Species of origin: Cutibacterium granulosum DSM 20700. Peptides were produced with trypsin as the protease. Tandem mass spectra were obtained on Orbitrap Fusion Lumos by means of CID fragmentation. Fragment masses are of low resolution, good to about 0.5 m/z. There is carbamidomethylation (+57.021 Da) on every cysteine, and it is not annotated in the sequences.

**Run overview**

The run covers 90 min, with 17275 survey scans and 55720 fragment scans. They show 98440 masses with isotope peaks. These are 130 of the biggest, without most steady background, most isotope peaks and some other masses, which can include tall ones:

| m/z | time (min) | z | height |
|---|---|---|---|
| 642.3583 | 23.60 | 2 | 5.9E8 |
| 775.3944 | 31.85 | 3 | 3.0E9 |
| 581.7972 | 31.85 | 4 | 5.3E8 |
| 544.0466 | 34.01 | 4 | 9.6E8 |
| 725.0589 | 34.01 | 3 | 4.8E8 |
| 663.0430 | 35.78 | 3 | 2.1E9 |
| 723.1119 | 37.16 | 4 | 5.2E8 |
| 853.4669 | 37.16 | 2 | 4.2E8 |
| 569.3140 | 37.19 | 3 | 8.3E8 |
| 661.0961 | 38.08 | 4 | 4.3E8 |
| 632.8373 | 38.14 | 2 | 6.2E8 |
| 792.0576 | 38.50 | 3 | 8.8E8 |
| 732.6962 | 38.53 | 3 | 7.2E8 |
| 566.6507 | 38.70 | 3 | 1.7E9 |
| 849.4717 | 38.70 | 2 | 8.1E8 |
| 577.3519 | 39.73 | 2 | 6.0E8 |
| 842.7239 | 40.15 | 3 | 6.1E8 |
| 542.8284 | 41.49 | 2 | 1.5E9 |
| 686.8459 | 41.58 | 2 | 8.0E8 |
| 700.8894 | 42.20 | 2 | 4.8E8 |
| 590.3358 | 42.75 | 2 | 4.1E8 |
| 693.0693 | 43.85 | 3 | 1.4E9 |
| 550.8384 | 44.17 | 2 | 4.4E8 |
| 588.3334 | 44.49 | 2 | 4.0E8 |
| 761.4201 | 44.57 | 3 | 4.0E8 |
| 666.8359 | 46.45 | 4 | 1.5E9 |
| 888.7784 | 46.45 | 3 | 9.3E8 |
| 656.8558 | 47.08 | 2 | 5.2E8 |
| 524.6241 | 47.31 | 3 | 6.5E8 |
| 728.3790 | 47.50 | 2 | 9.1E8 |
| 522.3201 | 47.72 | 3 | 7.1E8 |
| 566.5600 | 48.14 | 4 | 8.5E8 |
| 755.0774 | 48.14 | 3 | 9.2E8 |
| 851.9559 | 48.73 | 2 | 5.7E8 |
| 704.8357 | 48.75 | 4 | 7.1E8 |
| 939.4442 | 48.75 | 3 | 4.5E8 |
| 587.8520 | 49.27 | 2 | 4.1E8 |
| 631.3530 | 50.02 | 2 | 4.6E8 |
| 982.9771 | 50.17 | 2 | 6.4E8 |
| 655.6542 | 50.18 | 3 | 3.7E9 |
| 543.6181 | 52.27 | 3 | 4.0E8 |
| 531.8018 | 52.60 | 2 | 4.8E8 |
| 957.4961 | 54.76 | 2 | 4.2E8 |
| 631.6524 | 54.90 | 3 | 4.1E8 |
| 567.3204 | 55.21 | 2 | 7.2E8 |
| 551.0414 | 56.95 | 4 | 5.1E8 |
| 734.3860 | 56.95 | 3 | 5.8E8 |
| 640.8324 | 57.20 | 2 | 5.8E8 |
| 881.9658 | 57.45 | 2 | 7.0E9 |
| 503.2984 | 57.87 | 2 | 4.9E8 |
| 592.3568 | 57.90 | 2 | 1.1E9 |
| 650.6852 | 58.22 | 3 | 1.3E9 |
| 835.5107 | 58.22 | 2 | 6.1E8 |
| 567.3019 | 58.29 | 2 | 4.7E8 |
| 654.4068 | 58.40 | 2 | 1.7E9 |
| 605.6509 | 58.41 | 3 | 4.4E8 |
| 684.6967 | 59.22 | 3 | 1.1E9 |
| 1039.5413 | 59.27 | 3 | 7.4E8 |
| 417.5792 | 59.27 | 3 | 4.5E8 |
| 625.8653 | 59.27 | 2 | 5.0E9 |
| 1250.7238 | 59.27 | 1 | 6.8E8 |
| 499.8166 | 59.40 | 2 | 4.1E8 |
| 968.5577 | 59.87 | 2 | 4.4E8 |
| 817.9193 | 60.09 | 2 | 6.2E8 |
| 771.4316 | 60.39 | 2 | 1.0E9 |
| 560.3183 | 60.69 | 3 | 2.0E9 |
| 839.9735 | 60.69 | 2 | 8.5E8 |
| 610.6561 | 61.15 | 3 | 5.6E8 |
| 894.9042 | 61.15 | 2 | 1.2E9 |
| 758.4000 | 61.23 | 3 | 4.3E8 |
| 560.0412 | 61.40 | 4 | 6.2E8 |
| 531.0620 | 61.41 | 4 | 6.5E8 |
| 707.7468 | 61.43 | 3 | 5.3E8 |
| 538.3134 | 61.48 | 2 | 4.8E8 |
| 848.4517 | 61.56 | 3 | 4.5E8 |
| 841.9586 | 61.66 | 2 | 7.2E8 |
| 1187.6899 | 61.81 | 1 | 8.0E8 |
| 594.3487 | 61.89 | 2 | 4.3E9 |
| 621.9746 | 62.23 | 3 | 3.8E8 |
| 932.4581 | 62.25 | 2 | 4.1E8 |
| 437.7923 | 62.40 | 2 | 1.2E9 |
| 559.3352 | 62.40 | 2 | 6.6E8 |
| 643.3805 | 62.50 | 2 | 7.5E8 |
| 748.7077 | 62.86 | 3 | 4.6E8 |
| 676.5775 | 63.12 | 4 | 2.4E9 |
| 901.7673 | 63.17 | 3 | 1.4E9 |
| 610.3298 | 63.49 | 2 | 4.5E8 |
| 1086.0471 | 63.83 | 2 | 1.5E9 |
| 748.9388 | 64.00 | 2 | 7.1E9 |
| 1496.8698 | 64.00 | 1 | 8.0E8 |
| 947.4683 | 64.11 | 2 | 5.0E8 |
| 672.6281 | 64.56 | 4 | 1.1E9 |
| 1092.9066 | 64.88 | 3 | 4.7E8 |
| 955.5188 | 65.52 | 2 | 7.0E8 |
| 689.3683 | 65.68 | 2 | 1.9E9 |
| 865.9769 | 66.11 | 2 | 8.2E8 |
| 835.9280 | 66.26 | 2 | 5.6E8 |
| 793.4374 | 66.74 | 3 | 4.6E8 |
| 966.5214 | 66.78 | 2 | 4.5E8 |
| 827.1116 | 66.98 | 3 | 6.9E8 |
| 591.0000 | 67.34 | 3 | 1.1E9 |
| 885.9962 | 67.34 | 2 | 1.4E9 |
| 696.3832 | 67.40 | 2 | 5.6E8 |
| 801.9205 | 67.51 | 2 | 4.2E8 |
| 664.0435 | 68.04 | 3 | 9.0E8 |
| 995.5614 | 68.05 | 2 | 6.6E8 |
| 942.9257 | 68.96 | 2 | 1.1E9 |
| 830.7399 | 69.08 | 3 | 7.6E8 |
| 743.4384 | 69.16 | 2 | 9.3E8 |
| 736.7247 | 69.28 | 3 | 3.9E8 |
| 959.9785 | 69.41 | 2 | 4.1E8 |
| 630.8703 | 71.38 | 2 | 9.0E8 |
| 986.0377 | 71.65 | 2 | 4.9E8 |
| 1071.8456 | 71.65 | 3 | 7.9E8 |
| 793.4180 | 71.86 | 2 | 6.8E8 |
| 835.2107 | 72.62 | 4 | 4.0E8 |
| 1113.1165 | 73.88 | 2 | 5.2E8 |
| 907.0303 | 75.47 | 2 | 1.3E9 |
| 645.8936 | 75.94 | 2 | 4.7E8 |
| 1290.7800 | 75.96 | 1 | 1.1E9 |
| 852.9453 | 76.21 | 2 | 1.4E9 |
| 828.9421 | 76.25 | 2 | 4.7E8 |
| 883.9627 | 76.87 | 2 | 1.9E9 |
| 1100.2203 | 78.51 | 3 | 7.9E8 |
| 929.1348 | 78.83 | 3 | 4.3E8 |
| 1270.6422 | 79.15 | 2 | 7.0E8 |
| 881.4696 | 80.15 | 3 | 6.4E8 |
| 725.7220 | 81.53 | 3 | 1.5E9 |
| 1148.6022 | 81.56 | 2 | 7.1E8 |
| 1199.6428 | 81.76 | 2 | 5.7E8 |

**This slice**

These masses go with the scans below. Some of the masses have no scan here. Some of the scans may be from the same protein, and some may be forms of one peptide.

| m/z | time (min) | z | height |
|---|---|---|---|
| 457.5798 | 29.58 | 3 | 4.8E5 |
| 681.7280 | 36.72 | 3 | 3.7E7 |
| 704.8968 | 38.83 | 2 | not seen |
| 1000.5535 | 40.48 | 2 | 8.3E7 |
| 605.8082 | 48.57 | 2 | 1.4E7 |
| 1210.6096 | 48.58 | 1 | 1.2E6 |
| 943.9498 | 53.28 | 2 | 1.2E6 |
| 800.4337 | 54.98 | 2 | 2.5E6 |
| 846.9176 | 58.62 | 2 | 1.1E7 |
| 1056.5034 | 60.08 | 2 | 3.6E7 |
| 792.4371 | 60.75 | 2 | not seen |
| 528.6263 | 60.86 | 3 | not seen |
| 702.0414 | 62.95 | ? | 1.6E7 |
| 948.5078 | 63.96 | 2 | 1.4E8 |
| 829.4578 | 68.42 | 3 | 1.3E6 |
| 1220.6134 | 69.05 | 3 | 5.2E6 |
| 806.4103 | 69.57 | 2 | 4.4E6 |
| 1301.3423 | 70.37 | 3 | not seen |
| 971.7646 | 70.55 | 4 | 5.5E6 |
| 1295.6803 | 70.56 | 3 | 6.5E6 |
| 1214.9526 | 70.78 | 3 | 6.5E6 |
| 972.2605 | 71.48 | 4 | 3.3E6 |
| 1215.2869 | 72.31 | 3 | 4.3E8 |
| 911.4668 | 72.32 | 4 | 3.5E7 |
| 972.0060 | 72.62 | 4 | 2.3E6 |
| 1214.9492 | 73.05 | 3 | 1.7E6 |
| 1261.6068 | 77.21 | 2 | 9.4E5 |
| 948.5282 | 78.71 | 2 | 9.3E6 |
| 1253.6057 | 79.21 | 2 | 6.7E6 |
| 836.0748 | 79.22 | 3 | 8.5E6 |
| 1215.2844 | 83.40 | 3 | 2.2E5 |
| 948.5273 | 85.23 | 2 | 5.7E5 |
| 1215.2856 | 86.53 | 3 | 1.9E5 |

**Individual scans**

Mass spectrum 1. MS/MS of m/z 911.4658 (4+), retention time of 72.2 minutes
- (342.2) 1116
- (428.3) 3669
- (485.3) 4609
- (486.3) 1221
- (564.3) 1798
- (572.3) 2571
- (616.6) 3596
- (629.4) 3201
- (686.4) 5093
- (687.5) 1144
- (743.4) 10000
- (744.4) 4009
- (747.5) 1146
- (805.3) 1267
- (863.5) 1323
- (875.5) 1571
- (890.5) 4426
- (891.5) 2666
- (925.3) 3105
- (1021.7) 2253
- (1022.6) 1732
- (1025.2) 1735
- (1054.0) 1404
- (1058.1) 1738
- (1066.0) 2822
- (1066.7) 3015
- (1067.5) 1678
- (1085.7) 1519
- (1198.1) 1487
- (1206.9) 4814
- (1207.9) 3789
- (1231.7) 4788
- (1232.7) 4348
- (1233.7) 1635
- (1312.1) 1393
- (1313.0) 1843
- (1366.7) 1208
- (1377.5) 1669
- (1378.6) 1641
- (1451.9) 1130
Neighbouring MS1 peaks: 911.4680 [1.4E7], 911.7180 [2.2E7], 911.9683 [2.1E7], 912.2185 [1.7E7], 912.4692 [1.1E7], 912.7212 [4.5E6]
Candidates:
1. VTVNDVAYDVDVDVDKTPNAPLAPIMFGGGSGPALK	90%
Assigned peaks: 428.3 = y4, 485.3 = y5 +G, 572.3 = y6 +S, 629.4 = y7 +G, 686.4 = y8 +G, 743.4 = y9 +G, 890.5 = y10 +F, 1231.7 = y13 +PIM, 616.6 = y13++, 925.3 = b17++, 1066.0 = b20++ +PNA, 1206.9 = b23++ +PLA, 1312.1 = b25++ +PI, 1377.5 = b26++ +M, 1021.7 = y11 or b19-H2O++, 486.3 = y5 isotope, 687.5 = y8 isotope, 744.4 = y9 isotope, 891.5 = y10 isotope, 1232.7 = y13 isotope

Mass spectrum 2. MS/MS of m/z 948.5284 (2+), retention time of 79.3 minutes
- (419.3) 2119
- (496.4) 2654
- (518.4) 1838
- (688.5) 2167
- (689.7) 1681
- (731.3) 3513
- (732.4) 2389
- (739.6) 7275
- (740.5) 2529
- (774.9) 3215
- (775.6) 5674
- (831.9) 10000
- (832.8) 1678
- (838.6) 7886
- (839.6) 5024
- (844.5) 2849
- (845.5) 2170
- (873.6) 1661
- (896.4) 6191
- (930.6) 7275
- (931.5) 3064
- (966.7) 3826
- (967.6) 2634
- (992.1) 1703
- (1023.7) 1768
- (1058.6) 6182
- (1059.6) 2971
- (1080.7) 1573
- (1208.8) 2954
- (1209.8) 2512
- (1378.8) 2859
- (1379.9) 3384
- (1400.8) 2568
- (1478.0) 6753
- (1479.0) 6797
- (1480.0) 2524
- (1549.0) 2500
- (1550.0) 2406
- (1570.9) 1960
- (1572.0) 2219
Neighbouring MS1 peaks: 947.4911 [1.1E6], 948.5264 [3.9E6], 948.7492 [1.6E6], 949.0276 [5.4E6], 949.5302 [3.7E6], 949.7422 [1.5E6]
Candidates:
1. ILVAVGDAVQGGQGLVALES	99%
Assigned peaks: 419.3 = y4, 518.4 = y5 +V, 688.5 = y7 +GL, 873.6 = y9 +GQ, 930.6 = y10 +G, 1058.6 = y11 +Q, 1400.8 = y15, 1570.9 = y17 +AV, 496.4 = b5, 739.6 = b8 +GDA, 838.6 = b9 +V, 966.7 = b10 +Q, 1023.7 = b11 +G, 1080.7 = b12 +G, 1208.8 = b13 +Q, 1378.8 = b15 +GL, 1478.0 = b16 +V, 1549.0 = b17 +A, 740.5 = b8 isotope, 839.6 = b9 isotope, 931.5 = y10 isotope, 967.6 = b10 isotope, 1059.6 = y11 isotope, 1209.8 = b13 isotope, 1479.0 = b16 isotope, 1550.0 = b17 isotope, 1572.0 = y17 isotope

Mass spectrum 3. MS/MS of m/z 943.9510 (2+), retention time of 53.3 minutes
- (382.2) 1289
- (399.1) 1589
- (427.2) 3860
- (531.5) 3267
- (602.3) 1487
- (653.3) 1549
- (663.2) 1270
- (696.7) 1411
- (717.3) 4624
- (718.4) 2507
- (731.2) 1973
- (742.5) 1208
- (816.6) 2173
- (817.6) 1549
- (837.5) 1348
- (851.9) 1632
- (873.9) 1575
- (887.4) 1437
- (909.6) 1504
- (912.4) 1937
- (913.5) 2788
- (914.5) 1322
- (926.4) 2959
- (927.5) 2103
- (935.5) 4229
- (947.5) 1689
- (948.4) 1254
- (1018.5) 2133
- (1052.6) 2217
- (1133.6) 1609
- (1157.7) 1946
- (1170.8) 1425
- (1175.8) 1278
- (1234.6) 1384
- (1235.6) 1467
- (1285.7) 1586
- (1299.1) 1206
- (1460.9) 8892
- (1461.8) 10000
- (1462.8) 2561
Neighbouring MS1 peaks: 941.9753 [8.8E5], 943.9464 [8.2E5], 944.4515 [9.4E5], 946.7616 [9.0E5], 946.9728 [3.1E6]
Candidates:
1. AIGGQPETDAMVDAAGDLR	99%
Assigned peaks: 531.5 = y5, 602.3 = y6 +A, 717.3 = y7 +D, 816.6 = y8 +V, 947.5 = y9 +M, 1018.5 = y10 +A, 1133.6 = y11 +D, 1234.6 = y12 +T, 1460.9 = y14 +PE, 731.2 = y14++, 851.9 = y17++ +GGQ, 427.2 = b5, 653.3 = b7 +PE, 1170.8 = b12, 1285.7 = b13 +D, 399.1 = a5, 718.4 = y7 isotope, 948.4 = y9 isotope, 1461.8 = y14 isotope

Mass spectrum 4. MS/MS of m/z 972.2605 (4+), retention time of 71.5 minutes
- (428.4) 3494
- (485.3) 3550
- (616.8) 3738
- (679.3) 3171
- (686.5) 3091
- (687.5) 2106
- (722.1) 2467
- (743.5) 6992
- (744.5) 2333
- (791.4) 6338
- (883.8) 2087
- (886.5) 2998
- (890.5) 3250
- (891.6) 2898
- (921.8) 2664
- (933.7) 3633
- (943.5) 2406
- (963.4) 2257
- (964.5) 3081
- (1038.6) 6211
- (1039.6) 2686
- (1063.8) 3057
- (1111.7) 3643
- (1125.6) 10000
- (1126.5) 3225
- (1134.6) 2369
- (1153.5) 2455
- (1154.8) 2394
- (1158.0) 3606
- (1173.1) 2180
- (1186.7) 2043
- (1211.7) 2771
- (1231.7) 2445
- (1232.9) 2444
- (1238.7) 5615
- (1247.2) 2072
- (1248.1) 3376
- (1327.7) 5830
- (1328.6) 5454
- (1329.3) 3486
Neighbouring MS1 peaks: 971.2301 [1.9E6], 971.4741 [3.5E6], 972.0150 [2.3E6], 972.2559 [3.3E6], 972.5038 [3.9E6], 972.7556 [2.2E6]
Candidates:
1. LKVTVNDVAYDVDVDVDKTPNAPLAPIMFGGGSGPALK picked at isotope +2	20%
2. LKVTVN(deam)DVAYDVDVDVDKTPNAPLAPIMFGGGSGPALK picked at isotope +1	20%
3. LKVTVNDVAYDVDVDVDKTPN(deam)APLAPIMFGGGSGPALK picked at isotope +1	20%
Assigned peaks (best match): 428.4 = y4, 485.3 = y5 +G, 686.5 = y8 +GGS, 743.5 = y9 +G, 890.5 = y10 +F, 1134.6 = y12 +IM, 1231.7 = y13 +P, 1186.7 = b22++, 744.5 = y9 isotope

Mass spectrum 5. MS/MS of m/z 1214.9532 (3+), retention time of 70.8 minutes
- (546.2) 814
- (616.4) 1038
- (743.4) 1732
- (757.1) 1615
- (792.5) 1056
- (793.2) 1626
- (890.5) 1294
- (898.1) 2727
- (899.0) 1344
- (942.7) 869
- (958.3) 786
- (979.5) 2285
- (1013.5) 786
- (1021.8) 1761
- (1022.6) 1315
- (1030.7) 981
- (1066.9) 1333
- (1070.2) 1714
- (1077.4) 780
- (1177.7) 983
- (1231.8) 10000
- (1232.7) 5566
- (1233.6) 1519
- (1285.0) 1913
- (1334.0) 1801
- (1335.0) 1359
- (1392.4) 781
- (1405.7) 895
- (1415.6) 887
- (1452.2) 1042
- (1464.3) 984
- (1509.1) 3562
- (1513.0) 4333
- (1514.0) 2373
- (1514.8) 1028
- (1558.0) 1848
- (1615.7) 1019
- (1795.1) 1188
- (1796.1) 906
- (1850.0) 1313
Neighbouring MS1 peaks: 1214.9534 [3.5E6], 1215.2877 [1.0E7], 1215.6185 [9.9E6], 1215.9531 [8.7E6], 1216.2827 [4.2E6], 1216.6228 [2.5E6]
Same neutral mass as scan 1, at another charge. The peaks in common include scan 1's y9, y10, y13 and y13++.
Candidates:
1. VTVNDVAYDVDVDVDKTPNAPLAPIMFGGGSGPALK	90%
Assigned peaks: 743.4 = y9, 890.5 = y10 +F, 1231.8 = y13 +PIM, 616.4 = y13++, 1513.0 = y16 +PLA, 757.1 = y16++, 792.5 = y17++ +A, 1795.1 = y19 +PN, 898.1 = y19++, 1070.2 = y22++ +DKT, 1334.0 = y27++, 1558.0 = y31++, 1615.7 = y32++ +D, 1077.4 = y32+++, 1405.7 = b13, 1030.7 = b19++, 1021.8 = y11 or b19-H2O++, 1232.7 = y13 isotope, 1514.0 = y16 isotope, 1796.1 = y19 isotope

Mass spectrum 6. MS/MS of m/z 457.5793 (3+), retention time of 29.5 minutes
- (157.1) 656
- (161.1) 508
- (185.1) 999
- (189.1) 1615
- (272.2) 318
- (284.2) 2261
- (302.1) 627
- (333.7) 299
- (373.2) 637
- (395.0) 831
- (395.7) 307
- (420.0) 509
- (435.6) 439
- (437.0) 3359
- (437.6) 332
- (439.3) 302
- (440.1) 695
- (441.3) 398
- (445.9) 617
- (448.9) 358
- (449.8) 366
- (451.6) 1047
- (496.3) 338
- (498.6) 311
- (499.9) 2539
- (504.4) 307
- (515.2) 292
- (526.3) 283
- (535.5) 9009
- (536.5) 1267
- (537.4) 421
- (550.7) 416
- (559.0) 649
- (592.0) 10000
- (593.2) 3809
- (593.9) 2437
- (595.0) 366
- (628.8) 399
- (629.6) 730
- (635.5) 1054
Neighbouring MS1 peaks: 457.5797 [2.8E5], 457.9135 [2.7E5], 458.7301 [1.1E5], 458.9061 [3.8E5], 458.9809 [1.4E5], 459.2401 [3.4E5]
Candidates:
1. TSIACATAVHLAR	99%
Assigned peaks: 496.3 = y4, 420.0 = y8++, 499.9 = y9++ +C, 535.5 = y10++ +A, 592.0 = y11++ +I, 395.0 = y11+++, 635.5 = y12++ +S, 189.1 = b2 +TS, 302.1 = b3 +I, 373.2 = b4 +A, 284.2 = b3-H2O, 515.2 = b5-H2O, 161.1 = a2, 451.6 = prec-H2O+++

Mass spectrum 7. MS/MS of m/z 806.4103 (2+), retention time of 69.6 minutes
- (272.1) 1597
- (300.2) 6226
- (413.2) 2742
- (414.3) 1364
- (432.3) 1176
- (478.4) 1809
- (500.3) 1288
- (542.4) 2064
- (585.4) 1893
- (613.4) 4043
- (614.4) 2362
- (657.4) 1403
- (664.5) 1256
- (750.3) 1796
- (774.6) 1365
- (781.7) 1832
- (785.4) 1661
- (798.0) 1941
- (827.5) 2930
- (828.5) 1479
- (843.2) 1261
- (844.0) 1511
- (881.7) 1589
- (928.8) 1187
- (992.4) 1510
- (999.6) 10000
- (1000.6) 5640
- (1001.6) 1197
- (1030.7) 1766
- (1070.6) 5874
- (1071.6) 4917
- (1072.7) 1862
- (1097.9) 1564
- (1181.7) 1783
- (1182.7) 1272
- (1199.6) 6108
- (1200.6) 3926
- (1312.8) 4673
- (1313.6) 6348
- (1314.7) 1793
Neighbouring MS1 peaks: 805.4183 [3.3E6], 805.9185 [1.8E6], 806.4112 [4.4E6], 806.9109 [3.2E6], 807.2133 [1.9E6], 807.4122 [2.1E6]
Candidates:
1. IWLEAN(deam)GYDAFIAK	95%
Assigned peaks: 478.4 = y4, 664.5 = y6 +DA, 827.5 = y7 +Y, 999.6 = y9 +N(deam)G, 500.3 = y9++, 1070.6 = y10 +A, 1199.6 = y11 +E, 1312.8 = y12 +L, 750.3 = y13++ +W, 300.2 = b2 +IW, 413.2 = b3 +L, 542.4 = b4 +E, 613.4 = b5 +A, 785.4 = b7 +N(deam)G, 1181.7 = y11-H2O, 272.1 = a2, 585.4 = a5, 828.5 = y7 isotope, 1000.6 = y9 isotope, 1071.6 = y10 isotope, 1182.7 = y11-H2O isotope, 1200.6 = y11 isotope

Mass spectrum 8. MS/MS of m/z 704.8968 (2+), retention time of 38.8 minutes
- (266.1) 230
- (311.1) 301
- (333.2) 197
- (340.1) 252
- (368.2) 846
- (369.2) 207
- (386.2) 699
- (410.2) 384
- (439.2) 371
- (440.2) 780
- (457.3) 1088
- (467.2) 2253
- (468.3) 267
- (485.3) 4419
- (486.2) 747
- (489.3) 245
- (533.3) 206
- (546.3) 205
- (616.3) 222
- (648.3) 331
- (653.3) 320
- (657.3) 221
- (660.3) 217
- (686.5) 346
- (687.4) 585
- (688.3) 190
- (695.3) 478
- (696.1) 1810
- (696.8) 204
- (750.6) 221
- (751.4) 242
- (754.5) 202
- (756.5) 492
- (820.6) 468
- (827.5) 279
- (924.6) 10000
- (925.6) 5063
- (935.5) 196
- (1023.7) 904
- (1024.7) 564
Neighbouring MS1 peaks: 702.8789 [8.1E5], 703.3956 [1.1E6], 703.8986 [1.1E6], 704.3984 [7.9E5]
Candidates:
1. AGAGEVPAPLAGTVAK	90%
Assigned peaks: 546.3 = y6, 756.5 = y8 +PL, 827.5 = y9 +A, 924.6 = y10 +P, 1023.7 = y11 +V, 386.2 = b5, 485.3 = b6 +V, 653.3 = b8 +PA, 368.2 = b5-H2O, 467.2 = b6-H2O, 457.3 = a6 or y5-H2O, 696.1 = prec-H2O++, 486.2 = b6 isotope, 925.6 = y10 isotope, 1024.7 = y11 isotope

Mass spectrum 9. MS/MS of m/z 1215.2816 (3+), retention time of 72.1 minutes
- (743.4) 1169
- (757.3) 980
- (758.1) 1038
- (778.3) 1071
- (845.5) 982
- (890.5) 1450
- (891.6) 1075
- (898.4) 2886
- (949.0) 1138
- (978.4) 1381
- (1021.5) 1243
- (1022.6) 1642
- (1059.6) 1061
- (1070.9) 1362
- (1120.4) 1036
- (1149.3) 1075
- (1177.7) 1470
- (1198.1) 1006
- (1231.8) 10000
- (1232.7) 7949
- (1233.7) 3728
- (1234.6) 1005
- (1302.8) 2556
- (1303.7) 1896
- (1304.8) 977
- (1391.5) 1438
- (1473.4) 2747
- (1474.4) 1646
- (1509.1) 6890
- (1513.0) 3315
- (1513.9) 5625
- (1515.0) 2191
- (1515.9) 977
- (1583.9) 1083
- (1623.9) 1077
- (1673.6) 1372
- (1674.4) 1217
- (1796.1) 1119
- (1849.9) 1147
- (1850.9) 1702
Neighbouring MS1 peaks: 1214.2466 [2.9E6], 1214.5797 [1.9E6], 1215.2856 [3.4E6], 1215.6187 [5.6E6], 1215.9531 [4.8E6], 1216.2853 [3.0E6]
Relative to scan 5, the neutral mass is about 0.99 Da heavier. Recurring here: scan 5's y9, y10, y13, y16, y16++ and y19++.
Candidates:
1. VTVNDVAYDVDVDVDKTPN(deam)APLAPIMFGGGSGPALK	60%
Assigned peaks: 743.4 = y9, 890.5 = y10 +F, 1021.5 = y11 +M, 1231.8 = y13 +PI, 1302.8 = y14 +A, 1513.0 = y16 +PL, 757.3 = y16++, 1583.9 = y17 +A, 1796.1 = y19 +PN(deam), 898.4 = y19++, 949.0 = y20++ +T, 1070.9 = y22++ +DK, 1120.4 = y23++ +V, 1177.7 = y24++ +D, 1473.4 = y29++, 1509.1 = y30++ +A, 845.5 = b8-NH3, 1059.6 = b10-NH3, 1198.1 = b23-H2O++, 1232.7 = y13 isotope, 1303.7 = y14 isotope

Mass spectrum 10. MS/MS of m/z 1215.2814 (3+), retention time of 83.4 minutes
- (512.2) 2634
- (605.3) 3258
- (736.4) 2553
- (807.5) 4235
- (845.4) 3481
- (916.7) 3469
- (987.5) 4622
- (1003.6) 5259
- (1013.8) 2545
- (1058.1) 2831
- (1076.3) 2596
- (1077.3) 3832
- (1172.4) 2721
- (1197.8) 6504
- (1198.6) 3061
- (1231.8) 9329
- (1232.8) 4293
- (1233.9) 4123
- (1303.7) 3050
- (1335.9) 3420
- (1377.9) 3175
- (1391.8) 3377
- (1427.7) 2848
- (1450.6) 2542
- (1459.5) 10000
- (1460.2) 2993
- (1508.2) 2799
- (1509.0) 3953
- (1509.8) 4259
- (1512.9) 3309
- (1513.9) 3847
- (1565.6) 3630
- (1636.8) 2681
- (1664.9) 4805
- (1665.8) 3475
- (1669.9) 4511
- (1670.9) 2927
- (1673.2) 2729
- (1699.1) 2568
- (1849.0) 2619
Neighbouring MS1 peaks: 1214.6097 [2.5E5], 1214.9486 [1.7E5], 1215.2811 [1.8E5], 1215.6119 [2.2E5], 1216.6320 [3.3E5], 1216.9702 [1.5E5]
Candidates:
1. VTVNDVAYDVDVDVDKTPN(deam)APLAPIMFGGGSGPALK	30%
Assigned peaks: 1231.8 = y13, 1512.9 = y16 +PLA, 1699.1 = y18 +N(deam)A, 1391.8 = y28++, 1509.0 = y30++ +AY, 1673.2 = y33++ +NDV, 1076.3 = b10, 1849.0 = b17, 1377.9 = b26++, 1508.2 = b29++ +FGG, 512.2 = b5-NH3, 845.4 = b8-NH3, 1232.8 = y13 isotope, 1513.9 = y16 isotope

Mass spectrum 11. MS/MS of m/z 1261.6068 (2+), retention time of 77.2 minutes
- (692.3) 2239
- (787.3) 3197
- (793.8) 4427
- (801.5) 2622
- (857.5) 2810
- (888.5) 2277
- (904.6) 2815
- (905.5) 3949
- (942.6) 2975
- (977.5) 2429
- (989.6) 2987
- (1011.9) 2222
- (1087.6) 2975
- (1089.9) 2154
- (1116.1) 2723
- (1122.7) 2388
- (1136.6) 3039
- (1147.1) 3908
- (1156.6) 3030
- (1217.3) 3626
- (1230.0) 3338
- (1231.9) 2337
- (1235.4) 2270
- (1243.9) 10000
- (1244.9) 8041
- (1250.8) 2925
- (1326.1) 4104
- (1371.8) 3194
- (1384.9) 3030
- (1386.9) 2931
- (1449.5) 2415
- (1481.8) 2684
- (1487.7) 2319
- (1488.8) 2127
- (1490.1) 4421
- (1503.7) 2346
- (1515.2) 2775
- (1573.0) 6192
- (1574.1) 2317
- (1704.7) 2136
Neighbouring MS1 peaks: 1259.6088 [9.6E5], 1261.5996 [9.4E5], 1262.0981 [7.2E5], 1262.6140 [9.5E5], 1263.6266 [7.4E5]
Candidates:
1. IDVGDGFFVHWLM(ox)GMPITDAER	80%
2. IDVGDGFFVHWLMGM(ox)PITDAER	5%
Assigned peaks (best match): 801.5 = y7, 989.6 = y9 +GM, 1136.6 = y10 +M(ox), 1573.0 = y13 +HWL, 1087.6 = b10, 1386.9 = b12 +WL, 1574.1 = y13 isotope

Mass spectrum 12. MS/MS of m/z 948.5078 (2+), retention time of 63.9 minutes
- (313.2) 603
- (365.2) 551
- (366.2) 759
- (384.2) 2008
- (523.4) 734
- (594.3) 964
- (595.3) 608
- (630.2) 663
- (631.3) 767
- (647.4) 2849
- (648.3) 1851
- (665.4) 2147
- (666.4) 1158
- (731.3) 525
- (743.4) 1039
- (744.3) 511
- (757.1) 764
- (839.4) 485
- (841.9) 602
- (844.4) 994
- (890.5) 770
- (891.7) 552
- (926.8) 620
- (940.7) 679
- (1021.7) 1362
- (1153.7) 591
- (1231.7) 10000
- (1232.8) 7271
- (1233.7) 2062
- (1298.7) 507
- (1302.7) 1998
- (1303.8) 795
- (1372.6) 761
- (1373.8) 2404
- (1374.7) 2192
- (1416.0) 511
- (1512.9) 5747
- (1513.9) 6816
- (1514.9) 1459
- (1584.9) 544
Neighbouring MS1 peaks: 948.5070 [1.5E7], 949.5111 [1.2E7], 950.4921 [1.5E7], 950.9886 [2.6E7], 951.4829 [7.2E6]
Relative to scan 1, the neutral mass is about 1746.83 Da lighter. Shared peaks include that scan's y9, y10 and y13.
Candidates:
1. TPNAPLAPIMFGGGSGPALK	90%
Assigned peaks: 743.4 = y9, 890.5 = y10 +F, 1021.7 = y11 +M, 1231.7 = y13 +PI, 1302.7 = y14 +A, 1416.0 = y15 +L, 1512.9 = y16 +P, 757.1 = y16++, 313.2 = b3 +TPN, 384.2 = b4 +A, 594.3 = b6 +PL, 665.4 = b7 +A, 1153.7 = b11, 366.2 = b4-H2O, 647.4 = b7-H2O, 666.4 = b7 isotope, 744.3 = y9 isotope, 1232.8 = y13 isotope, 1303.8 = y14 isotope

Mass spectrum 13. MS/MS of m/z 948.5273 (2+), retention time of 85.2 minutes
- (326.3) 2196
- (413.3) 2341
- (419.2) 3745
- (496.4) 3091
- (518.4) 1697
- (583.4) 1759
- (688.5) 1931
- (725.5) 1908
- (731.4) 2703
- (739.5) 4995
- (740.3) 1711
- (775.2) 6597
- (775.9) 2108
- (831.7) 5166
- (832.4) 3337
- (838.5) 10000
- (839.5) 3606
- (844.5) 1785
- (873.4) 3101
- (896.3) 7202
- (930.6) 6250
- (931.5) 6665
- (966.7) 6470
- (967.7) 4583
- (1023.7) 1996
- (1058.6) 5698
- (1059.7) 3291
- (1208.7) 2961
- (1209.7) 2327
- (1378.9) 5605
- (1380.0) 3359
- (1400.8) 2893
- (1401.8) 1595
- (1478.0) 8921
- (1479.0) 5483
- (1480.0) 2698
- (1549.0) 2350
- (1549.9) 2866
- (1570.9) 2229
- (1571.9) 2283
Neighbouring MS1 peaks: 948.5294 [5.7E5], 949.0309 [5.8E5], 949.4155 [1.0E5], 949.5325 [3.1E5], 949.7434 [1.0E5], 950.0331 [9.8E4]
Same precursor as scan 2, but 6 min later. The peaks in common include that scan's y4, y5, y7, y9, y10, y11, y15 and y17.
Candidates:
1. ILVAVGDAVQGGQGLVALES	99%
Assigned peaks: 419.2 = y4, 518.4 = y5 +V, 688.5 = y7 +GL, 873.4 = y9 +GQ, 930.6 = y10 +G, 1058.6 = y11 +Q, 1400.8 = y15, 1570.9 = y17 +AV, 326.3 = b3 +ILV, 496.4 = b5 +AV, 739.5 = b8 +GDA, 838.5 = b9 +V, 966.7 = b10 +Q, 1023.7 = b11 +G, 1208.7 = b13 +GQ, 1378.9 = b15 +GL, 1478.0 = b16 +V, 1549.0 = b17 +A, 740.3 = b8 isotope, 839.5 = b9 isotope, 967.7 = b10 isotope, 1059.7 = y11 isotope, 1209.7 = b13 isotope, 1380.0 = b15 isotope, 1401.8 = y15 isotope, 1479.0 = b16 isotope, 1571.9 = y17 isotope

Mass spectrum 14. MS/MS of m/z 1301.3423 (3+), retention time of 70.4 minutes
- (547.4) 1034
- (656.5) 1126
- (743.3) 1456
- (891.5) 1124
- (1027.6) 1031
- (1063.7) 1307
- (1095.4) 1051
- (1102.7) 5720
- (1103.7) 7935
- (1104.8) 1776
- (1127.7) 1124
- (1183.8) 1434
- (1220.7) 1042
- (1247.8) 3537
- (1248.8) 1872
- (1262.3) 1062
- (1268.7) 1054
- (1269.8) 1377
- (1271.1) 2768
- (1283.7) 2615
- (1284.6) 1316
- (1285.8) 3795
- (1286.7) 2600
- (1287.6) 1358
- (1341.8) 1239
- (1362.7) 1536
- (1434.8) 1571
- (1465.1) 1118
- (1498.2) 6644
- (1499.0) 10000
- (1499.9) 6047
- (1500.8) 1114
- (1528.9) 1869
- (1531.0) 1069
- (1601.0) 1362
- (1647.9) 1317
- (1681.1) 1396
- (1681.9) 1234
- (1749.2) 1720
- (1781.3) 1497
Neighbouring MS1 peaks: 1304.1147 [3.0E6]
Candidates:
1. LKVTVN(deam)DVAYDVDVDVDKTPNAPLAPIM(ox)FGGGSGPALK picked at isotope +1	55%
Assigned peaks: 1247.8 = y13, 1528.9 = y16 +PLA, 1127.7 = y23++, 1341.8 = y27++, 1681.1 = y33++, 1781.3 = y35++ +TV, 1220.7 = y36+++ +V, 656.5 = b6, 1647.9 = b15, 1248.8 = y13 isotope

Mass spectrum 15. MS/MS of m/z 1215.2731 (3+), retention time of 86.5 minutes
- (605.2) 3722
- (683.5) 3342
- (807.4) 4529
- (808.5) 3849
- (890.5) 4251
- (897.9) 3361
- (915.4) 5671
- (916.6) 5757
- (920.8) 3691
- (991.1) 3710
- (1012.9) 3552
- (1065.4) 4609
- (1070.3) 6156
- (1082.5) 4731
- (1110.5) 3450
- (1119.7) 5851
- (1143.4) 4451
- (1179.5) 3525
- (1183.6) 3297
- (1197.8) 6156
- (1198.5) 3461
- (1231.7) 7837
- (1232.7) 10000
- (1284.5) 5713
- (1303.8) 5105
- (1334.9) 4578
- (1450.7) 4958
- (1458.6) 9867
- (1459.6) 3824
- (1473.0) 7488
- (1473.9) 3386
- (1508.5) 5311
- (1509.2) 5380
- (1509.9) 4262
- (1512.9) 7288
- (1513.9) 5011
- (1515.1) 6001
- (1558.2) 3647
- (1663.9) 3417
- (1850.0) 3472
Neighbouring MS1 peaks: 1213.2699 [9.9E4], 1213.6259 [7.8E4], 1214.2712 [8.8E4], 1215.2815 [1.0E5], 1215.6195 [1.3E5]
Against scan 5, this peptide measures about 0.96 Da heavier. The peaks in common include that scan's y10, y13, y16, y19++, y22++ and y31++.
Candidates:
1. VTVN(deam)DVAYDVDVDVDKTPNAPLAPIMFGGGSGPALK	55%
2. VTVNDVAYDVDVDVDKTPNAPLAPIMFGGGSGPALK picked at isotope +1	10%
Assigned peaks (best match): 890.5 = y10, 1231.7 = y13 +PIM, 1512.9 = y16 +PLA, 897.9 = y19++ +PNA, 1012.9 = y21++ +KT, 1070.3 = y22++ +D, 1119.7 = y23++ +V, 1284.5 = y26++ +DVD, 1473.0 = y29++ +YDV, 1558.2 = y31++ +VA, 1850.0 = b17, 1508.5 = y30++ or b29++, 1513.9 = y16 isotope

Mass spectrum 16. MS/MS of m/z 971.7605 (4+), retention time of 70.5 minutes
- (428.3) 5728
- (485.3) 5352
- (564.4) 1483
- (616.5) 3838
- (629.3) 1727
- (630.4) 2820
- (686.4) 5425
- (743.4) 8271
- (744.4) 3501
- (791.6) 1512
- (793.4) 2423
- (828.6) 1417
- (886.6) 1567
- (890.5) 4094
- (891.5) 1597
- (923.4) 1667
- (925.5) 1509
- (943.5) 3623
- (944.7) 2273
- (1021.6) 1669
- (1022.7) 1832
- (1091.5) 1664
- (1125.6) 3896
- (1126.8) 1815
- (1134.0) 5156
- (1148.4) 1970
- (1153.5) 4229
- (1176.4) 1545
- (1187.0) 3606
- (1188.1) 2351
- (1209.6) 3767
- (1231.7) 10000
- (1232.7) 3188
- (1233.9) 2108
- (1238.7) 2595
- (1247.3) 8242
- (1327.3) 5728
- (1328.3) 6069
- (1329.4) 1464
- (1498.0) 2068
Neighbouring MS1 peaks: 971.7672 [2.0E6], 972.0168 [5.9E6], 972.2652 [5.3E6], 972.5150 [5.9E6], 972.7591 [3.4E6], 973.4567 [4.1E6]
Relative to scan 5, the neutral mass is about 241.18 Da heavier. The peaks in common include that scan's y9, y10, y13 and y13++.
Candidates:
1. LKVTVNDVAYDVDVDVDKTPNAPLAPIMFGGGSGPALK	90%
Assigned peaks: 428.3 = y4, 485.3 = y5 +G, 629.3 = y7 +GS, 686.4 = y8 +G, 743.4 = y9 +G, 890.5 = y10 +F, 1021.6 = y11 +M, 1231.7 = y13 +PI, 616.5 = y13++, 1148.4 = y34+++, 1187.0 = b22++, 791.6 = b22+++, 1327.3 = b25++ +PLA, 1498.0 = b28++ +PIM, 1134.0 = b33+++, 744.4 = y9 isotope, 891.5 = y10 isotope, 1232.7 = y13 isotope

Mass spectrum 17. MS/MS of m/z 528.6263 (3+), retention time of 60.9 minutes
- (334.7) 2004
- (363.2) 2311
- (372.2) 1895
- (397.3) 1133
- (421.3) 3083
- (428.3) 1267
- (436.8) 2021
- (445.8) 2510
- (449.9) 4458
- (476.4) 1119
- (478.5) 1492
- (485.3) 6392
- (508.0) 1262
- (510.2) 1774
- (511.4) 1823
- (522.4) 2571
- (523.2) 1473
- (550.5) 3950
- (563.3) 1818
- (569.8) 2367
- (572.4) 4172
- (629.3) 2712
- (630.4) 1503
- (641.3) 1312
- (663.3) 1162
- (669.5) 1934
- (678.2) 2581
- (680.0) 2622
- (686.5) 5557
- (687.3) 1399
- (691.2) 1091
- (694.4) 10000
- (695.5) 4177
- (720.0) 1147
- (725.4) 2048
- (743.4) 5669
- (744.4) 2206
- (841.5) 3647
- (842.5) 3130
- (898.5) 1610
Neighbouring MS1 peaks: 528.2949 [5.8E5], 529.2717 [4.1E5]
Against scan 1, this peptide measures about 2058.98 Da lighter. Recurring here: that scan's y4, y5, y6, y7, y8 and y9.
Candidates:
1. APLAPIMFGGGSGPALK	99%
Assigned peaks: 428.3 = y4, 485.3 = y5 +G, 572.4 = y6 +S, 629.3 = y7 +G, 686.5 = y8 +G, 743.4 = y9 +G, 372.2 = y9++, 445.8 = y10++ +F, 511.4 = y11++ +M, 563.3 = b6, 694.4 = b7 +M, 841.5 = b8 +F, 421.3 = b8++, 898.5 = b9 +G, 449.9 = b9++, 478.5 = b10++ +G, 550.5 = b12++ +GS, 663.3 = b15++ +GPA, 725.4 = y9-H2O, 569.8 = b13-H2O++, 687.3 = y8 isotope, 695.5 = b7 isotope, 744.4 = y9 isotope

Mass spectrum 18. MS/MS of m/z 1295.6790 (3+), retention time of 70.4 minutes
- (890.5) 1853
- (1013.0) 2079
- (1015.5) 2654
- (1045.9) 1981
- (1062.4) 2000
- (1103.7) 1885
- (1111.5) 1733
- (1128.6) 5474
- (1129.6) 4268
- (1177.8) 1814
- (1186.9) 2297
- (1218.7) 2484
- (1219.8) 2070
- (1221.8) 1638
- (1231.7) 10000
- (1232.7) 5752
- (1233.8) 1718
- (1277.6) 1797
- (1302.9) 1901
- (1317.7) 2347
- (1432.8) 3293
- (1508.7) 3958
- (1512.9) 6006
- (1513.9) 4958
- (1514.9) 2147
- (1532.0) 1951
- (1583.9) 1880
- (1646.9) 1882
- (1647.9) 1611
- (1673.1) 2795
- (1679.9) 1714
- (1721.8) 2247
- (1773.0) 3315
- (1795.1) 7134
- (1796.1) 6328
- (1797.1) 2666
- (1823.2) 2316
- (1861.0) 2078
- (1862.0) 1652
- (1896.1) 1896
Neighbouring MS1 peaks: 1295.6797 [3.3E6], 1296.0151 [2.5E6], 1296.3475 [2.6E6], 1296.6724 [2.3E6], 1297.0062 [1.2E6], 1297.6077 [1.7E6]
Relative to scan 5, this peptide measures about 242.18 Da heavier. Shared peaks include scan 5's y10, y13 and y16.
Candidates:
1. LKVTVNDVAYDVDVDVDKTPN(deam)APLAPIMFGGGSGPALK	60%
2. LKVTVNDVAYDVDVDVDKTPNAPLAPIMFGGGSGPALK picked at isotope +1	15%
Assigned peaks (best match): 890.5 = y10, 1231.7 = y13 +PIM, 1512.9 = y16 +PLA, 1583.9 = y17 +A, 1013.0 = y21++, 1177.8 = y24++ +DVD, 1508.7 = y30++, 1673.1 = y33++ +NDV, 1773.0 = y35++ +TV, 1103.7 = b10, 1218.7 = b11 +D, 1317.7 = b12 +V, 1646.9 = b15 +DVD, 1861.0 = b17 +VD, 1045.9 = b19++ +KT, 1432.8 = b13 or b27++, 1219.8 = b11 isotope, 1232.7 = y13 isotope, 1513.9 = y16 isotope, 1647.9 = b15 isotope, 1862.0 = b17 isotope

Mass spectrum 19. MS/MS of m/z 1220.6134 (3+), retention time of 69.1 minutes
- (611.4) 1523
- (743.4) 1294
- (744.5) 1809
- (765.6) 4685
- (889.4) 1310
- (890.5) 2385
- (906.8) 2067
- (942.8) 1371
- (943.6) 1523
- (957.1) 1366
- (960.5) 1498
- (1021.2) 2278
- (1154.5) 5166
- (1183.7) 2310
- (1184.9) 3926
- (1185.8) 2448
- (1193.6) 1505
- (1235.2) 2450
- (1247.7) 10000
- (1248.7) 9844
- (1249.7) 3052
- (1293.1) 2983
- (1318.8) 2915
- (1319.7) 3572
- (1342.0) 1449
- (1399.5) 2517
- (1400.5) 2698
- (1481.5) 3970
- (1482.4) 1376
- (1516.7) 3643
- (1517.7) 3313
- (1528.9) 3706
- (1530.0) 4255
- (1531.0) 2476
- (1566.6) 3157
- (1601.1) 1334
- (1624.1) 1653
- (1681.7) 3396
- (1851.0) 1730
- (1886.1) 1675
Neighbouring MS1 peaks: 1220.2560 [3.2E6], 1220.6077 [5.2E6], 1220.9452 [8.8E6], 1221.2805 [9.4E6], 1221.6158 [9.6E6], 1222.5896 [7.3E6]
Candidates:
1. VTVNDVAYDVDVDVDKTPN(deam)APLAPIM(ox)FGGGSGPALK	40%
Assigned peaks: 743.4 = y9, 890.5 = y10 +F, 1247.7 = y13 +PIM(ox), 1318.8 = y14 +A, 1528.9 = y16 +PL, 906.8 = y19++ +PN(deam)A, 957.1 = y20++ +T, 1021.2 = y21++ +K, 1235.2 = y25++, 1293.1 = y26++ +D, 1342.0 = y27++ +V, 1481.5 = y29++ +YD, 1566.6 = y31++ +VA, 1624.1 = y32++ +D, 889.4 = y27-H2O+++, 960.5 = b9-NH3, 611.4 = y7-H2O or b6-NH3, 1516.7 = b29++ or y30++, 1248.7 = y13 isotope, 1530.0 = y16 isotope

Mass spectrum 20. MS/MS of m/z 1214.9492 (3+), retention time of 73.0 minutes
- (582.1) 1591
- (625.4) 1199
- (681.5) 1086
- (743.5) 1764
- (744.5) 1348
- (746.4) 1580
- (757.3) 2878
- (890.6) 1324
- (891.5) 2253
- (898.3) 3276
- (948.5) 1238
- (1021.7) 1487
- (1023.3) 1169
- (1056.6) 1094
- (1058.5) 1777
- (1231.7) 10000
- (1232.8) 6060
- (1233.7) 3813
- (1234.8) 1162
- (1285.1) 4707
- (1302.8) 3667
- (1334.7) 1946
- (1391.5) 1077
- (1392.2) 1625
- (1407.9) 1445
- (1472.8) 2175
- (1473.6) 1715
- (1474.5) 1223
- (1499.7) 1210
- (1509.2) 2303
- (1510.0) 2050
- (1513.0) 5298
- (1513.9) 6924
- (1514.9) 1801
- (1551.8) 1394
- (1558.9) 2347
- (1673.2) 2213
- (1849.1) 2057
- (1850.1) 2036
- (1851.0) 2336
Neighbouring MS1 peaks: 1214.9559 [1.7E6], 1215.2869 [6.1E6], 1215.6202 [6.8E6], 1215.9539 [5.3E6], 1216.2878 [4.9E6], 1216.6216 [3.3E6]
The same neutral mass as scan 1, in a different charge state. Recurring here: scan 1's y9, y10 and y13.
Candidates:
1. VTVNDVAYDVDVDVDKTPNAPLAPIMFGGGSGPALK	90%
Assigned peaks: 743.5 = y9, 890.6 = y10 +F, 1231.7 = y13 +PIM, 1302.8 = y14 +A, 1513.0 = y16 +PL, 757.3 = y16++, 898.3 = y19++ +PNA, 948.5 = y20++ +T, 1391.5 = y28++, 1472.8 = y29++ +Y, 1849.1 = b17, 681.5 = b7-H2O, 1058.5 = b10-H2O, 1021.7 = y11 or b19-H2O++, 1232.8 = y13 isotope, 1850.1 = b17 isotope

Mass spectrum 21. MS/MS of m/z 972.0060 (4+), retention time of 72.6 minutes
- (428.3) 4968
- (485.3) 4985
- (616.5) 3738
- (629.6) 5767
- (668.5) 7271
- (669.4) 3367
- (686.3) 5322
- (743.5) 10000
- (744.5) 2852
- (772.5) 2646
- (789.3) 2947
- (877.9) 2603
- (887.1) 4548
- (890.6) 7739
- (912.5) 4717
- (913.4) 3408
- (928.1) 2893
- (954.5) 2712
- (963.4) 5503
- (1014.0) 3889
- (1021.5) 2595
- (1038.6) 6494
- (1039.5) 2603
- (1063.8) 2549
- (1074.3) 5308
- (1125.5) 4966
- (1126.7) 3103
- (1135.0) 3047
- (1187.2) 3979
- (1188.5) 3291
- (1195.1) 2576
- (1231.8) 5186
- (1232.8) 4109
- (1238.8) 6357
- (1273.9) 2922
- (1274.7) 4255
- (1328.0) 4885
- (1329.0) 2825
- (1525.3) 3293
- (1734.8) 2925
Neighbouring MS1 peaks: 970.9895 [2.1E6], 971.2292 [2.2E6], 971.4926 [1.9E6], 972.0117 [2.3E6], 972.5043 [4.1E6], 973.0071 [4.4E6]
Candidates:
1. LKVTVN(deam)DVAYDVDVDVDKTPNAPLAPIMFGGGSGPALK	40%
2. LKVTVNDVAYDVDVDVDKTPN(deam)APLAPIMFGGGSGPALK	30%
Assigned peaks (best match): 428.3 = y4, 485.3 = y5 +G, 629.6 = y7 +GS, 686.3 = y8 +G, 743.5 = y9 +G, 890.6 = y10 +F, 1021.5 = y11 +M, 1231.8 = y13 +PI, 616.5 = y13++, 928.1 = y28+++, 1187.2 = b22++, 1328.0 = b25++ +PLA, 744.5 = y9 isotope, 1232.8 = y13 isotope

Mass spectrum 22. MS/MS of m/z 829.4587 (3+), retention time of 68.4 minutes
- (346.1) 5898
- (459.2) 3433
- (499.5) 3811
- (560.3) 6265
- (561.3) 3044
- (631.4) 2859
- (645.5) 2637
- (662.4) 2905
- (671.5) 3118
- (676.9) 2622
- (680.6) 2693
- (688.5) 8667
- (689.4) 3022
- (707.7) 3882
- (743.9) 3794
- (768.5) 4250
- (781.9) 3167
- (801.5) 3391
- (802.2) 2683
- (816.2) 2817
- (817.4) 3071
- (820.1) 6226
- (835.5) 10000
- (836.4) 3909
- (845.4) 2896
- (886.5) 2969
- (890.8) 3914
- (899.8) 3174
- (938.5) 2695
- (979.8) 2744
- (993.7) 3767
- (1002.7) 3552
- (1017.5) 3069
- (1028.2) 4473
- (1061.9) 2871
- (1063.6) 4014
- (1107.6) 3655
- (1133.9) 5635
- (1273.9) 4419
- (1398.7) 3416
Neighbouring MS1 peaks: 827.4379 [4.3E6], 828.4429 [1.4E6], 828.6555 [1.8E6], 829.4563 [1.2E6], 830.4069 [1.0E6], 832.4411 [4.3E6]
Candidates:
1. RVLLVSTDPASNVAQVFGATIGNR picked at isotope +1	90%
Assigned peaks: 346.1 = y3 +GNR, 459.2 = y4 +I, 560.3 = y5 +T, 631.4 = y6 +A, 688.5 = y7 +G, 835.5 = y8 +F, 1133.9 = y11 +AQV, 801.5 = y16++, 1002.7 = y20++, 676.9 = b13++, 899.8 = b17++, 1061.9 = b21-H2O++, 561.3 = y5 isotope, 689.4 = y7 isotope, 836.4 = y8 isotope

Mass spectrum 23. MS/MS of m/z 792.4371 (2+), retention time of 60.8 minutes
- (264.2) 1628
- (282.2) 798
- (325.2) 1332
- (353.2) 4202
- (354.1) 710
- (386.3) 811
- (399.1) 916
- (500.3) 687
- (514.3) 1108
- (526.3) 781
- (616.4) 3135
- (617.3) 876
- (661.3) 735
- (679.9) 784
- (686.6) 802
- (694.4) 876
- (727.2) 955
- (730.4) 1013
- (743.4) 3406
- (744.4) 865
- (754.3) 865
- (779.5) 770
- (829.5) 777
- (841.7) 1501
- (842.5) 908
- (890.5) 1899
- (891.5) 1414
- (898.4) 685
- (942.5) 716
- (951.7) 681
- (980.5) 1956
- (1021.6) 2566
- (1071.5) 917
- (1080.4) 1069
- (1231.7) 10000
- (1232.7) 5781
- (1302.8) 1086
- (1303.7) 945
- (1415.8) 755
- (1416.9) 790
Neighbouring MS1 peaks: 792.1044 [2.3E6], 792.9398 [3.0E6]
Same neutral mass as scan 17, at another charge and at about the same time. The peaks in common include that scan's b7, b8, b9, y8 and y9.
Candidates:
1. APLAPIMFGGGSGPALK	90%
Assigned peaks: 686.6 = y8, 743.4 = y9 +G, 890.5 = y10 +F, 1021.6 = y11 +M, 1231.7 = y13 +PI, 616.4 = y13++, 1302.8 = y14 +A, 1415.8 = y15 +L, 282.2 = b3 +APL, 353.2 = b4 +A, 694.4 = b7 +PIM, 841.7 = b8 +F, 898.4 = b9 +G, 264.2 = b3-H2O, 325.2 = a4, 1071.5 = a12, 354.1 = b4 isotope, 744.4 = y9 isotope, 842.5 = b8 isotope, 1232.7 = y13 isotope, 1303.7 = y14 isotope, 1416.9 = y15 isotope

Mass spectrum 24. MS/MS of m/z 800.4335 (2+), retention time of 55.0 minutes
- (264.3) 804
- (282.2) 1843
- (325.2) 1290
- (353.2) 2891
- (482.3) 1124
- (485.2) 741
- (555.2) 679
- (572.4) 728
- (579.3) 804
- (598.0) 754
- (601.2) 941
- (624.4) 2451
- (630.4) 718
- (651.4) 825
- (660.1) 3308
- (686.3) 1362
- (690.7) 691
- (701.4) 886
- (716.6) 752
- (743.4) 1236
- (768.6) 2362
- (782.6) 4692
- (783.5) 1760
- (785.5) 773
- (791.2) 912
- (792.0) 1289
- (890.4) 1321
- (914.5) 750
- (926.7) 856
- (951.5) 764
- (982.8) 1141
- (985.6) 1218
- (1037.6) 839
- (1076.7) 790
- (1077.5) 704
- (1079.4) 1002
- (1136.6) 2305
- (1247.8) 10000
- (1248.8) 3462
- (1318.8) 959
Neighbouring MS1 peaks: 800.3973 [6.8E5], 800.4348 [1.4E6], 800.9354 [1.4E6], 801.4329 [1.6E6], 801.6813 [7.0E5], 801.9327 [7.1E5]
Relative to scan 23, this peptide measures about 15.99 Da heavier. Recurring here: scan 23's b3, b4, y8, y9 and y10. Shifted by that mass, divided by the ion's charge: scan 23's b9 to 914.5, y11 to 1037.6, y13 to 1247.8, y13++ to 624.4, y14 to 1318.8.
Candidates:
1. APLAPIM(ox)FGGGSGPALK	99%
Assigned peaks: 485.2 = y5, 572.4 = y6 +S, 686.3 = y8 +GG, 743.4 = y9 +G, 890.4 = y10 +F, 1037.6 = y11 +M(ox), 1247.8 = y13 +PI, 624.4 = y13++, 1318.8 = y14 +A, 660.1 = y14++, 716.6 = y15++ +L, 282.2 = b3 +APL, 353.2 = b4 +A, 914.5 = b9, 555.2 = y6-NH3, 264.3 = b3-H2O, 325.2 = a4, 791.2 = prec-H2O++, 1248.8 = y13 isotope

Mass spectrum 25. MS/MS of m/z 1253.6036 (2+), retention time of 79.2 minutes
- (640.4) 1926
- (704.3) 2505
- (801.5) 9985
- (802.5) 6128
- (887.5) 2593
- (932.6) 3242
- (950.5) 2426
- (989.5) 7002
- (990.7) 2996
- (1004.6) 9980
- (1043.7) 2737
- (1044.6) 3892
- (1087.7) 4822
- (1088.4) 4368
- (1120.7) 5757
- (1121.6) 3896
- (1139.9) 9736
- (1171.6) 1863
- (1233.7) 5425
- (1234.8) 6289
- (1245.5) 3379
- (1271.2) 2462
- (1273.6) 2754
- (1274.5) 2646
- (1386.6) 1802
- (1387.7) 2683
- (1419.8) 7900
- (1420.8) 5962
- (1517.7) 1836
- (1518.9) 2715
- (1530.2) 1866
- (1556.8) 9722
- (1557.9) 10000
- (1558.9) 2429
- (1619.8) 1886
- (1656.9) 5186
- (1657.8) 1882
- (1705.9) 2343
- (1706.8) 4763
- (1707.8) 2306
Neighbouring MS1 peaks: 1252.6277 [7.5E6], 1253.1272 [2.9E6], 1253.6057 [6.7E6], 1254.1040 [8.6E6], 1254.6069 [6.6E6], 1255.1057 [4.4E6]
Candidates:
1. IDVGDGFFVHWLMGMPITDAER	90%
Assigned peaks: 801.5 = y7, 932.6 = y8 +M, 989.5 = y9 +G, 1120.7 = y10 +M, 1233.7 = y11 +L, 1419.8 = y12 +W, 1556.8 = y13 +H, 1139.9 = y20++, 950.5 = b9, 1087.7 = b10 +H, 1273.6 = b11 +W, 1517.7 = b13 +LM, 1705.9 = b15 +GM, 704.3 = y6 or b7, 1245.5 = prec-NH3++, 802.5 = y7 isotope, 990.7 = y9 isotope, 1121.6 = y10 isotope, 1274.5 = b11 isotope, 1420.8 = y12 isotope, 1557.9 = y13 isotope

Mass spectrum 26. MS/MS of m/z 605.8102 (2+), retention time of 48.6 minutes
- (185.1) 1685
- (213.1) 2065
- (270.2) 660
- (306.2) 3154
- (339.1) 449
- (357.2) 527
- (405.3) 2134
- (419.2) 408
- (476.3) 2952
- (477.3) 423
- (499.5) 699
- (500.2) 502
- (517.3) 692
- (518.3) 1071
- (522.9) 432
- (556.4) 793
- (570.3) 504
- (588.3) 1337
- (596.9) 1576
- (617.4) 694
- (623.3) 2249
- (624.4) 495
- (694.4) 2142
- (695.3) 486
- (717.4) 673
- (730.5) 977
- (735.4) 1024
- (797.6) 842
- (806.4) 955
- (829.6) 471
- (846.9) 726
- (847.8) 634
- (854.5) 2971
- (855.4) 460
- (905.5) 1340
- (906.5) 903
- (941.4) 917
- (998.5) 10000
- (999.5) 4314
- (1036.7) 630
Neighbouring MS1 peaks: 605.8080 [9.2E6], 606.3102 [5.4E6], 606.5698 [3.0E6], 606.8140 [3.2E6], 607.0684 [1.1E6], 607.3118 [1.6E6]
Candidates:
1. VLGSCAFAVMR	99%
Assigned peaks: 306.2 = y2 +MR, 405.3 = y3 +V, 476.3 = y4 +A, 623.3 = y5 +F, 694.4 = y6 +A, 854.5 = y7 +C, 941.4 = y8 +S, 998.5 = y9 +G, 556.4 = y10++ +L, 213.1 = b2 +VL, 270.2 = b3 +G, 357.2 = b4 +S, 517.3 = b5 +C, 588.3 = b6 +A, 735.4 = b7 +F, 806.4 = b8 +A, 905.5 = b9 +V, 1036.7 = b10 +M, 339.1 = b4-H2O, 570.3 = b6-H2O, 717.4 = b7-H2O, 185.1 = a2, 596.9 = prec-H2O++, 477.3 = y4 isotope, 624.4 = y5 isotope, 695.3 = y6 isotope, 855.4 = y7 isotope, 906.5 = b9 isotope, 999.5 = y9 isotope

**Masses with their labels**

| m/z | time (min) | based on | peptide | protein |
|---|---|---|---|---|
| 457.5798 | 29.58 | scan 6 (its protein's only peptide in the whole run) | TSIACATAVHLAR | Arsenic ABC transporter ATPase (U1EZX3) (rests on one peptide) |
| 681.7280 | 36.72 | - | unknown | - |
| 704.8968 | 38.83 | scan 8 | AGAGEVPAPLAGTVAK | Biotin carboxyl carrier protein of methylmalonyl-CoA:Pyruvate transcarboxylase (U1GJH0) |
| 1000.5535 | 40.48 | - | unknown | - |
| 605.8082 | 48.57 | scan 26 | VLGSCAFAVMR | Suppressor of fused-like domain-containing protein (A0A9X5LU24) |
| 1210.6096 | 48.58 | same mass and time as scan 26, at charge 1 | VLGSCAFAVMR | Suppressor of fused-like domain-containing protein (A0A9X5LU24) |
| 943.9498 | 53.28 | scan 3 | AIGGQPETDAMVDAAGDLR | Suppressor of fused-like domain-containing protein (A0A9X5LU24) |
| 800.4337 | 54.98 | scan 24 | APLAPIM(ox)FGGGSGPALK | Biotin carboxyl carrier protein of methylmalonyl-CoA:Pyruvate transcarboxylase (U1GJH0) |
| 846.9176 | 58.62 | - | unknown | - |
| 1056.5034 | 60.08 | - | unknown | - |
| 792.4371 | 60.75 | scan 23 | APLAPIMFGGGSGPALK | Biotin carboxyl carrier protein of methylmalonyl-CoA:Pyruvate transcarboxylase (U1GJH0) |
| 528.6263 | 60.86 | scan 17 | APLAPIMFGGGSGPALK | Biotin carboxyl carrier protein of methylmalonyl-CoA:Pyruvate transcarboxylase (U1GJH0) |
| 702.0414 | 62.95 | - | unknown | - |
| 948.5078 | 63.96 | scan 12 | TPNAPLAPIMFGGGSGPALK | Biotin carboxyl carrier protein of methylmalonyl-CoA:Pyruvate transcarboxylase (U1GJH0) |
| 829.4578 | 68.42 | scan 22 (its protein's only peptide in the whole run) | RVLLVSTDPASNVAQVFGATIGNR picked at isotope +1 | Arsenic ABC transporter ATPase (U1EZX3) (rests on one peptide) |
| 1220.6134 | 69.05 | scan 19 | VTVNDVAYDVDVDVDKTPN(deam)APLAPIM(ox)FGGGSGPALK (only a guess) | Biotin carboxyl carrier protein of methylmalonyl-CoA:Pyruvate transcarboxylase (U1GJH0), if the peptide is right |
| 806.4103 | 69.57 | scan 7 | IWLEAN(deam)GYDAFIAK | Suppressor of fused-like domain-containing protein (A0A9X5LU24) |
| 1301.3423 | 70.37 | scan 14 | LKVTVN(deam)DVAYDVDVDVDKTPNAPLAPIM(ox)FGGGSGPALK picked at isotope +1 (uncertain) | Biotin carboxyl carrier protein of methylmalonyl-CoA:Pyruvate transcarboxylase (U1GJH0), if the peptide is right |
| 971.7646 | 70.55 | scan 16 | LKVTVNDVAYDVDVDVDKTPNAPLAPIMFGGGSGPALK | Biotin carboxyl carrier protein of methylmalonyl-CoA:Pyruvate transcarboxylase (U1GJH0) |
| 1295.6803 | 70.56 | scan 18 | LKVTVNDVAYDVDVDVDKTPN(deam)APLAPIMFGGGSGPALK (uncertain) | Biotin carboxyl carrier protein of methylmalonyl-CoA:Pyruvate transcarboxylase (U1GJH0), if the peptide is right |
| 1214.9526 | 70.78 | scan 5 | VTVNDVAYDVDVDVDKTPNAPLAPIMFGGGSGPALK | Biotin carboxyl carrier protein of methylmalonyl-CoA:Pyruvate transcarboxylase (U1GJH0) |
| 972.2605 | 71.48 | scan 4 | LKVTVNDVAYDVDVDVDKTPNAPLAPIMFGGGSGPALK picked at isotope +2 (only a guess) | Biotin carboxyl carrier protein of methylmalonyl-CoA:Pyruvate transcarboxylase (U1GJH0), if the peptide is right |
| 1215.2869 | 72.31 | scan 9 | VTVNDVAYDVDVDVDKTPN(deam)APLAPIMFGGGSGPALK (uncertain) | Biotin carboxyl carrier protein of methylmalonyl-CoA:Pyruvate transcarboxylase (U1GJH0), if the peptide is right |
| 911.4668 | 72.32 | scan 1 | VTVNDVAYDVDVDVDKTPNAPLAPIMFGGGSGPALK | Biotin carboxyl carrier protein of methylmalonyl-CoA:Pyruvate transcarboxylase (U1GJH0) |
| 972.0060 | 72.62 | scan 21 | LKVTVN(deam)DVAYDVDVDVDKTPNAPLAPIMFGGGSGPALK (only a guess) | Biotin carboxyl carrier protein of methylmalonyl-CoA:Pyruvate transcarboxylase (U1GJH0), if the peptide is right |
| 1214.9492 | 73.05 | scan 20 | VTVNDVAYDVDVDVDKTPNAPLAPIMFGGGSGPALK | Biotin carboxyl carrier protein of methylmalonyl-CoA:Pyruvate transcarboxylase (U1GJH0) |
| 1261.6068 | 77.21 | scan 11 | IDVGDGFFVHWLM(ox)GMPITDAER (site uncertain) | Suppressor of fused-like domain-containing protein (A0A9X5LU24) |
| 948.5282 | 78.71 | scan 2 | ILVAVGDAVQGGQGLVALES | Biotin carboxyl carrier protein of methylmalonyl-CoA:Pyruvate transcarboxylase (U1GJH0) |
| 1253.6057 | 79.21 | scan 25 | IDVGDGFFVHWLMGMPITDAER | Suppressor of fused-like domain-containing protein (A0A9X5LU24) |
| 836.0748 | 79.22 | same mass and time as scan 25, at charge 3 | IDVGDGFFVHWLMGMPITDAER | Suppressor of fused-like domain-containing protein (A0A9X5LU24) |
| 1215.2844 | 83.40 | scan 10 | VTVNDVAYDVDVDVDKTPN(deam)APLAPIMFGGGSGPALK (only a guess) | Biotin carboxyl carrier protein of methylmalonyl-CoA:Pyruvate transcarboxylase (U1GJH0), if the peptide is right |
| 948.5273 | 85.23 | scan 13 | ILVAVGDAVQGGQGLVALES | Biotin carboxyl carrier protein of methylmalonyl-CoA:Pyruvate transcarboxylase (U1GJH0) |
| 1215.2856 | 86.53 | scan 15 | VTVN(deam)DVAYDVDVDVDKTPNAPLAPIMFGGGSGPALK (uncertain) | Biotin carboxyl carrier protein of methylmalonyl-CoA:Pyruvate transcarboxylase (U1GJH0), if the peptide is right |

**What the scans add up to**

- Scans 1, 2, 5, 8, 12, 13, 16, 17, 20, 23 and 24: 6 peptides of Biotin carboxyl carrier protein of methylmalonyl-CoA:Pyruvate transcarboxylase (H641_04598, U1GJH0). These scans cover residues 3-40, 49-64 and 102-121 of its 121 residues. Scans 4, 9, 10, 14, 15, 18, 19 and 21 may belong here too.
- Scans 3, 7, 11, 25 and 26: 4 peptides of Suppressor of fused-like domain-containing protein (L860_06895, A0A9X5LU24). These scans cover residues 52-70, 127-137 and 178-213 of its 230 residues.
- Scans 6 and 22: 2 peptides of Arsenic ABC transporter ATPase (H641_03580, U1EZX3). These scans cover residues 23-35 and 39-62 of its 587 residues.